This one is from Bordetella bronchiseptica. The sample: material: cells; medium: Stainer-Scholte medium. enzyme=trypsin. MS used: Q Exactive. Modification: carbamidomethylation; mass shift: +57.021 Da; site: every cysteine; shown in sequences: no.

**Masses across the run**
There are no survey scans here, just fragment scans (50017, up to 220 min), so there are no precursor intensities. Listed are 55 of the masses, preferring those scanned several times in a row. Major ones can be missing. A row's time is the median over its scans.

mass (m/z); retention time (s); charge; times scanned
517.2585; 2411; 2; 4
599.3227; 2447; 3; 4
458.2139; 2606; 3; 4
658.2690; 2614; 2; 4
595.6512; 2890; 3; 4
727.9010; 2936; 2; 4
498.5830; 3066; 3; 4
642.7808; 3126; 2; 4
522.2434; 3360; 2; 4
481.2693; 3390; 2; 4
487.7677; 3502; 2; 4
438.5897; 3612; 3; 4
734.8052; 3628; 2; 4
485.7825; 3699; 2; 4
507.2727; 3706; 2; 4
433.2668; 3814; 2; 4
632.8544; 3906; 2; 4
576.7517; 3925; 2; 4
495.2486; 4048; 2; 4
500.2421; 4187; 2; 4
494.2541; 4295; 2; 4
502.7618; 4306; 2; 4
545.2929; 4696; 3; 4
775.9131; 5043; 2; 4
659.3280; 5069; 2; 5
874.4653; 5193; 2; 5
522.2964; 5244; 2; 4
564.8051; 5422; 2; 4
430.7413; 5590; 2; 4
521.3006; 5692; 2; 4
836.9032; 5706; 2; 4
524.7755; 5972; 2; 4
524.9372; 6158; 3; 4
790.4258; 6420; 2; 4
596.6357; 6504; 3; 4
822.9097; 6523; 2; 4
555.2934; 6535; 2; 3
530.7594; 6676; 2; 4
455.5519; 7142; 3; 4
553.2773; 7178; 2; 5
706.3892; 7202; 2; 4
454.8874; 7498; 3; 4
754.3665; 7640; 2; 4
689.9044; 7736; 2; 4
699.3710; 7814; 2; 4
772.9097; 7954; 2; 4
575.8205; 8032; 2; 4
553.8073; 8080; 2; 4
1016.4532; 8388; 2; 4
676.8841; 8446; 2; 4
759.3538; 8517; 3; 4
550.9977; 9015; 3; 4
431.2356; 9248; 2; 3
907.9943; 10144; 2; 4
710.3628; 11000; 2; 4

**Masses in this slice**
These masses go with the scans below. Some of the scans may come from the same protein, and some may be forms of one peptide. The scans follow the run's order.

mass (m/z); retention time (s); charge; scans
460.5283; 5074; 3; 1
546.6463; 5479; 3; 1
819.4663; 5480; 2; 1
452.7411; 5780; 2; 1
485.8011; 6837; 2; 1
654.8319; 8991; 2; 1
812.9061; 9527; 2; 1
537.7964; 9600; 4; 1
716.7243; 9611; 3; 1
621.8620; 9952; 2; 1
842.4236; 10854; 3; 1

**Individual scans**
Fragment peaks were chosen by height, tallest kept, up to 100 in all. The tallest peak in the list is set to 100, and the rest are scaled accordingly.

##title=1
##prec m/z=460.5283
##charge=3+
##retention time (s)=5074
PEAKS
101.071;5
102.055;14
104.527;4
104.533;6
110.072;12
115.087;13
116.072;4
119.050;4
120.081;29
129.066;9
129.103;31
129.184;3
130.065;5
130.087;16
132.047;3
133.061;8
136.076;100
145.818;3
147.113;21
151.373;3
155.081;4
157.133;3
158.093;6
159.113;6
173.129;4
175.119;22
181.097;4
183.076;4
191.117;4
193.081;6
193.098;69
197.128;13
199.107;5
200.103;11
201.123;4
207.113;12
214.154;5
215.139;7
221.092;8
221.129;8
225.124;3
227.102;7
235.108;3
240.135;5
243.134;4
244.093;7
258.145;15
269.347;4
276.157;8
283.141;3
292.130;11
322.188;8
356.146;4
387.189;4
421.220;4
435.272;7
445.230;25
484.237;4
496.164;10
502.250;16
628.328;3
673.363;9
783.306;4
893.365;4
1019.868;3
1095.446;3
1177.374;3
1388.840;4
Fragment matches: none made
Possible identities: no peptide assigned

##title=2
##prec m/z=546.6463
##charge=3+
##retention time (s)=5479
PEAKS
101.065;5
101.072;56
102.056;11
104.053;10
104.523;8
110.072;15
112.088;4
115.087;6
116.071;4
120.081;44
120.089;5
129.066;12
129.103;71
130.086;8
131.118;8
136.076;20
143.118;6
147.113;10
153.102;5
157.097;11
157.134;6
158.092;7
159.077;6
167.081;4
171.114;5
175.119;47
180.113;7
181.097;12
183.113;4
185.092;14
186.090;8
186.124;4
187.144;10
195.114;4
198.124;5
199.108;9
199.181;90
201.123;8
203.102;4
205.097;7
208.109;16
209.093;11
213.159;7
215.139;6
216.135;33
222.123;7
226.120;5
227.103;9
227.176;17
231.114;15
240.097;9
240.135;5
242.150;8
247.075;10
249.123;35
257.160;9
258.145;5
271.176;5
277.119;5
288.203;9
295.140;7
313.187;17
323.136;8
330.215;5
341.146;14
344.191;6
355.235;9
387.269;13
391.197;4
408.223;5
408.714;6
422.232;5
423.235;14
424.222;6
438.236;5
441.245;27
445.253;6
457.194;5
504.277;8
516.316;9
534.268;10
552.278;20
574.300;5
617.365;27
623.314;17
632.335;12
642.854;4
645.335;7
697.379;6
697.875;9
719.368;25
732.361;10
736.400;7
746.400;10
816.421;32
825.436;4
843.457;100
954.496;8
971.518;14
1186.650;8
Fragment matches: 101.072 -> imm(Q); 102.056 -> imm(E); 112.088 -> imm(R-17); 158.092 -> y1-17; 175.119 -> y1; 199.181 -> a2; 227.176 -> b2; 271.176 -> y2-17; 288.203 -> y2; 313.187 -> int(PSK); 344.191 -> int(SKQ); 355.235 -> b3; 387.269 -> y3; 422.232 -> y7^2+; 441.245 -> int(QPSK); 457.194 -> int(PETE); 516.316 -> y4; 617.365 -> y5; 697.379 -> y12-18^2+; 697.875 -> y12-17^2+; 746.400 -> y6; 825.436 -> y7-18; 843.457 -> y7; 954.496 -> y8-17; 971.518 -> y8; 1186.650 -> y10
Possible identities:
1) LIQPSKQPETEVIR (0.99)
Protein: Tetratricopeptide repeat protein (L490_0651, A0ABR4RG15)
Probable second peptide in the scan: EFPSQESLR, 2+, precursor 546.77. Ions: 277.119 -> b2; 504.277 -> y4; 632.335 -> y5; 719.368 -> y6; 816.421 -> y7

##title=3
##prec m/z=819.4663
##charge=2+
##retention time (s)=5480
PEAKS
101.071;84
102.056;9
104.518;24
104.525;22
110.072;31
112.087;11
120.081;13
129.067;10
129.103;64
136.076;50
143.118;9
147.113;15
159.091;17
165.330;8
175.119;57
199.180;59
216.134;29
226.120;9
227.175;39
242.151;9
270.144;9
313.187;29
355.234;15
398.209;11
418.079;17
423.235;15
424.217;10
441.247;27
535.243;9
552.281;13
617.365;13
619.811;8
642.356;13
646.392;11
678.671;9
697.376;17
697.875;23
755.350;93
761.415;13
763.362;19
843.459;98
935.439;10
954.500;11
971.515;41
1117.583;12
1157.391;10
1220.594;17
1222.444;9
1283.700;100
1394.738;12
Same neutral mass as scan 2, in a different charge state and at about the same time. Shared peaks include scan 2's b2, b3, y1, y5, y7 and y8.
Fragment matches: 101.071 -> imm(Q); 102.056 -> imm(E); 112.087 -> imm(R-17); 175.119 -> y1; 199.180 -> a2; 227.175 -> b2; 313.187 -> int(PSK); 355.234 -> b3; 441.247 -> int(QPSK); 617.365 -> y5; 642.356 -> y11^2+; 697.376 -> y12-18^2+; 697.875 -> y12-17^2+; 843.459 -> y7; 954.500 -> y8-17; 971.515 -> y8; 1283.700 -> y11; 1394.738 -> y12-17
Possible identities:
1) LIQPSKQPETEVIR (0.90)
Protein: Tetratricopeptide repeat protein (L490_0651, A0ABR4RG15)

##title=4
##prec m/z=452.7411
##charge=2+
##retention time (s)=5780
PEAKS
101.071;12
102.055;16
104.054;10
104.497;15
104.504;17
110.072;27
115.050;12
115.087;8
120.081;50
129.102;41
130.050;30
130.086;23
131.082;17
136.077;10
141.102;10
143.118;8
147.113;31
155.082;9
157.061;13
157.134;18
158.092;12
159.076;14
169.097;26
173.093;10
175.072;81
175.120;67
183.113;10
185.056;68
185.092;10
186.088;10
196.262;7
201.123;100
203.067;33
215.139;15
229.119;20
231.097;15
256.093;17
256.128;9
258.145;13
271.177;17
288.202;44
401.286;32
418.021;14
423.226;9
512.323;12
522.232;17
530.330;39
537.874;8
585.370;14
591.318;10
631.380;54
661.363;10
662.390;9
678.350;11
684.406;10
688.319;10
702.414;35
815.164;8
Fragment matches: 102.055 -> imm(E); 131.082 -> int(SA-28); 155.082 -> int(AT-18); 158.092 -> y1-17; 159.076 -> int(SA); 173.093 -> int(AT); 175.072 -> a2; 175.120 -> y1; 185.056 -> b2-18; 203.067 -> b2; 231.097 -> int(TE); 256.093 -> b3-18; 271.177 -> y2-17; 288.202 -> y2; 401.286 -> y3; 512.323 -> y4-18; 530.330 -> y4; 631.380 -> y5; 684.406 -> y6-18; 702.414 -> y6
Possible identities:
1) DSATELLR (0.99)
Protein: Tetratricopeptide repeat protein (L490_0651, A0ABR4RG15)

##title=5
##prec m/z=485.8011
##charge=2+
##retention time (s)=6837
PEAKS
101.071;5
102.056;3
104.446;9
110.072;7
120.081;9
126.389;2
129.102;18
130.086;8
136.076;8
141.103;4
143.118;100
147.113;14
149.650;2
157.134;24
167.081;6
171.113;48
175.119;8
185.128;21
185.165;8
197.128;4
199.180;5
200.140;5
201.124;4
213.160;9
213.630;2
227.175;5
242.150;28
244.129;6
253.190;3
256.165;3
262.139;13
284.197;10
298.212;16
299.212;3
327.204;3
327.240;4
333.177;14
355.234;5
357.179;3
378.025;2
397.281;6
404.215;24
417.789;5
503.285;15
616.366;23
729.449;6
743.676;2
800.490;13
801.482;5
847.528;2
Fragment matches: 129.102 -> y1-18; 130.086 -> y1-17; 143.118 -> a2; 147.113 -> y1; 157.134 -> int(AI-28); 171.113 -> b2; 185.128 -> int(AI); 185.165 -> int(LV-28); 199.180 -> int(IL-28); 213.160 -> int(LV); 227.175 -> int(IL); 242.150 -> b3; 244.129 -> y2-18; 262.139 -> y2; 284.197 -> int(VAI); 298.212 -> int(AIL); 327.240 -> a4; 333.177 -> y3; 355.234 -> b4; 357.179 -> int(VAAD); 397.281 -> int(VAIL); 404.215 -> y4; 503.285 -> y5; 616.366 -> y6; 729.449 -> y7; 800.490 -> y8
Possible identities:
1) AVAILVAADK (0.99)
Protein: Tetratricopeptide repeat protein (L490_0651, A0ABR4RG15)

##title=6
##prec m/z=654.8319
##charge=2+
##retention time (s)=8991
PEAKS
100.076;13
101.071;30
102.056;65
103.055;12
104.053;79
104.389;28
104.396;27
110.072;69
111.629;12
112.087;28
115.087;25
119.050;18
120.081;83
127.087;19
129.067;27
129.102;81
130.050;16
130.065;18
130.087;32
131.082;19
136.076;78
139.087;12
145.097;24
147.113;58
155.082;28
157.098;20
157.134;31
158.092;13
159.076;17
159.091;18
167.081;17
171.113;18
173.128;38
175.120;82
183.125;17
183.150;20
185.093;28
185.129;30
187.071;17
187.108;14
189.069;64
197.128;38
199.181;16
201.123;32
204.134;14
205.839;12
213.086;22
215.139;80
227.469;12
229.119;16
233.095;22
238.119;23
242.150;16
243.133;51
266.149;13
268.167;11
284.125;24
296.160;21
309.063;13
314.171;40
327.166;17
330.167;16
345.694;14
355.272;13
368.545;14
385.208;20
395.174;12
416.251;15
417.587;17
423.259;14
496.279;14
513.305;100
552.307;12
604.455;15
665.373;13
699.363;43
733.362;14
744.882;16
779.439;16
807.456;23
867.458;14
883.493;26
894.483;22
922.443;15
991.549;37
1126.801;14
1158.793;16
Fragment matches: 102.056 -> imm(E); 104.053 -> imm(M); 129.102 -> y1-18; 130.087 -> y1-17; 136.076 -> imm(Y); 147.113 -> y1; 189.069 -> b2; 423.259 -> y3; 496.279 -> y9^2+; 552.307 -> y4; 807.456 -> y7; 894.483 -> y8; 991.549 -> y9
Possible identities:
1) MGEPSAAIEYLK (0.95)
Protein: Tetratricopeptide repeat protein (L490_0651, A0ABR4RG15)
Probable second peptide in the scan: EIALAIGEPPATK, 2+, precursor 655.37. Ions: 243.133 -> b2; 314.171 -> b3; 416.251 -> y4; 513.305 -> y5; 699.363 -> y7; 883.493 -> y9

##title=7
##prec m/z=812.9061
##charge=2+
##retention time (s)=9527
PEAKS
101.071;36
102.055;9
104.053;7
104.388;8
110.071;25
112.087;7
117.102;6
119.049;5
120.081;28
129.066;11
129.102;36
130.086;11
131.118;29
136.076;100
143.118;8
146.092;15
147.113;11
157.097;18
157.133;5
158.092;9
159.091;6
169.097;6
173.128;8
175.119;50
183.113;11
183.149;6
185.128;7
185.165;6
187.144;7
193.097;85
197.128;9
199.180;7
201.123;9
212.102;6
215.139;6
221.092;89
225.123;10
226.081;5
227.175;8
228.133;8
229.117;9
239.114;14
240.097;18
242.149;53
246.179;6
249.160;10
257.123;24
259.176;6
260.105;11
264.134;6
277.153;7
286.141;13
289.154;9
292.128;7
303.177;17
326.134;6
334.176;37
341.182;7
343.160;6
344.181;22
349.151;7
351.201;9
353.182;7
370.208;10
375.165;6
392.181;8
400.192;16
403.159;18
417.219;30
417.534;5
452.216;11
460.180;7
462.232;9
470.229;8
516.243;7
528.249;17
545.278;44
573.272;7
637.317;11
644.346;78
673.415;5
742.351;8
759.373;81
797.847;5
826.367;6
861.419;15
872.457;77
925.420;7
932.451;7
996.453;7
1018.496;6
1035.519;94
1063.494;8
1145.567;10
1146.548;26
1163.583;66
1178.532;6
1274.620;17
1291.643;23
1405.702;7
Fragment matches: 101.071 -> imm(Q); 112.087 -> imm(R-17); 136.076 -> imm(Y); 158.092 -> y1-17; 175.119 -> y1; 193.097 -> a2; 201.123 -> int(LD-28); 221.092 -> b2; 228.133 -> int(VQ); 229.117 -> int(LD); 242.149 -> int(LQ); 249.160 -> int(YL-28); 257.123 -> int(QQ); 264.134 -> int(QY-28); 277.153 -> int(YL); 292.128 -> int(QY); 303.177 -> y2; 334.176 -> b3; 343.160 -> int(DVQ); 370.208 -> int(LQQ); 392.181 -> int(YLD); 400.192 -> y3-17; 417.219 -> y3; 462.232 -> b4; 528.249 -> y4-17; 545.278 -> y4; 637.317 -> y10-18^2+; 644.346 -> y5; 742.351 -> y6-17; 759.373 -> y6; 872.457 -> y7; 1018.496 -> y8-17; 1035.519 -> y8; 1145.567 -> y9-18; 1146.548 -> y9-17; 1163.583 -> y9; 1274.620 -> y10-17; 1291.643 -> y10
Possible identities:
1) GYLQQYLDVQNQR (0.99)
Protein: Tetratricopeptide repeat protein (L490_0651, A0ABR4RG15)

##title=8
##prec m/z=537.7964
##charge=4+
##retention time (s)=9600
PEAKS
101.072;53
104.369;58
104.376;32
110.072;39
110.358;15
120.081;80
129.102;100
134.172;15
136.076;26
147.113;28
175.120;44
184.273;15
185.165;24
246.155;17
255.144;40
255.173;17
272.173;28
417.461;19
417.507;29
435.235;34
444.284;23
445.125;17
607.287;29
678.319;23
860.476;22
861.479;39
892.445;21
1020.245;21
Fragment matches: 101.072 -> imm(Q); 110.072 -> imm(H); 136.076 -> imm(Y); 175.120 -> y1; 255.144 -> y2-17; 272.173 -> y2; 435.235 -> y3; 607.287 -> y5; 678.319 -> y6
Possible identities:
1) KLPAAHLALADVAQAAGDYPR (0.90)
Protein: Tetratricopeptide repeat protein (L490_0651, A0ABR4RG15)

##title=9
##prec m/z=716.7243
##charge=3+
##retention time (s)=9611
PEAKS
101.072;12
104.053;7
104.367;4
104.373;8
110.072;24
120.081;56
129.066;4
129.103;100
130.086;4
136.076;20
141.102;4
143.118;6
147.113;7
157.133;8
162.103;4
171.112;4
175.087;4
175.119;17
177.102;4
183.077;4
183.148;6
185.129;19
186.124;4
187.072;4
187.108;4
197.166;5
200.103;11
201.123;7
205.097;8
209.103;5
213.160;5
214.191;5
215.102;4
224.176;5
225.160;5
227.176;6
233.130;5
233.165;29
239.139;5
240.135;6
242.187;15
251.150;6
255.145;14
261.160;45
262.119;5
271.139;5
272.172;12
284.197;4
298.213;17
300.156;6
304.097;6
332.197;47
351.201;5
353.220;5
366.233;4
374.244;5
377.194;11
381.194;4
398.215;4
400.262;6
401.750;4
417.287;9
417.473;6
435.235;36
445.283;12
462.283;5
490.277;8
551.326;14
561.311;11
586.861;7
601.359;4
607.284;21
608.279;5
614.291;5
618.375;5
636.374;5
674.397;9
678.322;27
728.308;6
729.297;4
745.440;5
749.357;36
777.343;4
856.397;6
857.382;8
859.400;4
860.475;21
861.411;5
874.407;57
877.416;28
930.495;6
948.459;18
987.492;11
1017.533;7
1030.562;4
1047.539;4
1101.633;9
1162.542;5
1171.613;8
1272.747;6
The same neutral mass as scan 8, in a different charge state and at about the same time. The peaks in common include that scan's y1, y2, y3, y5 and y6.
Fragment matches: 101.072 -> imm(Q); 110.072 -> imm(H); 136.076 -> imm(Y); 175.119 -> y1; 200.103 -> int(AAG); 214.191 -> a2; 224.176 -> b2-18; 225.160 -> b2-17; 240.135 -> int(PAA); 242.187 -> b2; 255.145 -> y2-17; 271.139 -> int(AQA); 272.172 -> y2; 298.213 -> int(LAL); 300.156 -> int(LAD); 353.220 -> int(LPAA); 366.233 -> b7^2+; 377.194 -> int(PAAH); 401.750 -> b8^2+; 435.235 -> y3; 490.277 -> int(PAAHL); 551.326 -> b11^2+; 561.311 -> int(PAAHLA); 607.284 -> y5; 618.375 -> b6; 636.374 -> b13^2+; 678.322 -> y6; 749.357 -> y7; 859.400 -> y8-18; 877.416 -> y8; 930.495 -> b19-17^2+; 948.459 -> y9; 1101.633 -> b11; 1162.542 -> y11
Possible identities:
1) KLPAAHLALADVAQAAGDYPR (0.99)
Protein: Tetratricopeptide repeat protein (L490_0651, A0ABR4RG15)
Probable second peptide in the scan: FLALLPYTDNHK, 2+, precursor 716.39. Ions: 147.113 -> y1; 261.160 -> b2; 332.197 -> b3; 398.215 -> y3; 445.283 -> b4; 614.291 -> y5; 874.407 -> y7; 987.492 -> y8; 1171.613 -> y10

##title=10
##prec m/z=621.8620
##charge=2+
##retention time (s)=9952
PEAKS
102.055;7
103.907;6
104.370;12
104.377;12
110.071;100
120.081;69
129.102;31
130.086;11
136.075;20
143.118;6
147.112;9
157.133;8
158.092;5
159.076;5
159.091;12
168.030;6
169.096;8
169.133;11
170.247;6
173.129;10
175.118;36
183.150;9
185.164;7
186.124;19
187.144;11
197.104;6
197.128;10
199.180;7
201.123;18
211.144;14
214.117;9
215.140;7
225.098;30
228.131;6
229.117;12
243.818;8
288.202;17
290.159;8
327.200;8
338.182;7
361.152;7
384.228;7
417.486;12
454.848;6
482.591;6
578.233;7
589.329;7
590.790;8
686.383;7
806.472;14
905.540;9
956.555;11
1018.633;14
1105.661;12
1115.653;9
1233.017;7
Fragment matches: 102.055 -> imm(E); 110.071 -> imm(H); 136.075 -> imm(Y); 158.092 -> y1-17; 175.118 -> y1; 197.104 -> a2; 225.098 -> b2; 288.202 -> y2; 338.182 -> b3; 806.472 -> y6; 905.540 -> y7; 1018.633 -> y8; 1105.661 -> y9
Possible identities:
1) HSLVLIEYLR (0.99)
Protein: N-acetyltransferase YedL (L490_4287, A0ABR4RHJ5)

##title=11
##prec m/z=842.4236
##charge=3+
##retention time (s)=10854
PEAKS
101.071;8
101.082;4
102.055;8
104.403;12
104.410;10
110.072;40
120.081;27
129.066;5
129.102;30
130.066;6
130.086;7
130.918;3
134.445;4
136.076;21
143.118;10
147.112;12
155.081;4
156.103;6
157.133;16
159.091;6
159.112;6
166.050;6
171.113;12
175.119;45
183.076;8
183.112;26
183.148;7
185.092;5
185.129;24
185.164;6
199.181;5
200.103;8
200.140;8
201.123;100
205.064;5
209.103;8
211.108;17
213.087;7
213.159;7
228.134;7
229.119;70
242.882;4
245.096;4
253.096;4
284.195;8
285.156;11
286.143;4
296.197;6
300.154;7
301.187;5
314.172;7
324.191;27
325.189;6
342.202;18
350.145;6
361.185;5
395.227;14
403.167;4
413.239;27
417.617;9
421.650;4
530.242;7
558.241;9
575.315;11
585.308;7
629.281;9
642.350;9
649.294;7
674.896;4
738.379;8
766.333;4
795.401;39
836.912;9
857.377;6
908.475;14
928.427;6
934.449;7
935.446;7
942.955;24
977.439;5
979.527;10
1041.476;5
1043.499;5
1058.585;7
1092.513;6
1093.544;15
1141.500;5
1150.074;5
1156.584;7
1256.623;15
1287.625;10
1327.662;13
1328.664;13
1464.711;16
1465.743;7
Fragment matches: 102.055 -> a1; 110.072 -> imm(H); 136.076 -> imm(Y); 143.118 -> int(LG-28); 157.133 -> int(IA-28); 171.113 -> int(LG); 175.119 -> y1; 185.092 -> int(DP-28); 185.129 -> int(IA); 185.164 -> int(VI-28); 201.123 -> a2; 209.103 -> int(HA); 211.108 -> b2-18; 213.087 -> int(DP); 213.159 -> int(VI); 229.119 -> b2; 284.195 -> int(VIA); 300.154 -> int(ALD); 324.191 -> b3-18; 342.202 -> b3; 350.145 -> int(PDH); 361.185 -> y3; 395.227 -> b4-18; 413.239 -> b4; 558.241 -> int(PDHAH); 575.315 -> y5; 629.281 -> int(PDHAHA); 738.379 -> y6; 795.401 -> y7; 836.912 -> y15^2+; 908.475 -> y8; 934.449 -> y17-17^2+; 942.955 -> y17^2+; 979.527 -> y9; 1043.499 -> b10-18; 1092.513 -> y20^2+; 1093.544 -> y10; 1256.623 -> y11; 1327.662 -> y12; 1328.664 -> y12 M+1; 1464.711 -> y13
Possible identities:
1) EVIALDPDHAHAYNALGYTLADR (0.90)
Protein: Tetratricopeptide repeat protein (L490_0651, A0ABR4RG15)

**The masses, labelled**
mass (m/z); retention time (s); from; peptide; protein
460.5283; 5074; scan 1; unknown; -
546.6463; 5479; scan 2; LIQPSKQPETEVIR; Tetratricopeptide repeat protein (A0ABR4RG15)
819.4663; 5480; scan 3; LIQPSKQPETEVIR; Tetratricopeptide repeat protein (A0ABR4RG15)
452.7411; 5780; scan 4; DSATELLR; Tetratricopeptide repeat protein (A0ABR4RG15)
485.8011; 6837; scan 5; AVAILVAADK; Tetratricopeptide repeat protein (A0ABR4RG15)
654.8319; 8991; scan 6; MGEPSAAIEYLK; Tetratricopeptide repeat protein (A0ABR4RG15)
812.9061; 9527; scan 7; GYLQQYLDVQNQR; Tetratricopeptide repeat protein (A0ABR4RG15)
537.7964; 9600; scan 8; KLPAAHLALADVAQAAGDYPR; Tetratricopeptide repeat protein (A0ABR4RG15)
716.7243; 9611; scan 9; KLPAAHLALADVAQAAGDYPR; Tetratricopeptide repeat protein (A0ABR4RG15)
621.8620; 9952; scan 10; HSLVLIEYLR; N-acetyltransferase YedL (A0ABR4RHJ5)
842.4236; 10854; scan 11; EVIALDPDHAHAYNALGYTLADR; Tetratricopeptide repeat protein (A0ABR4RG15)

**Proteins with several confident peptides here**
- Scans 2, 3, 4, 5, 6, 7, 8, 9 and 11: 7 peptides of Tetratricopeptide repeat protein (L490_0651, A0ABR4RG15). These scans cover residues 63-76, 225-245, 349-361, 464-473, 504-526, 561-572 and 598-605 of its 628 residues.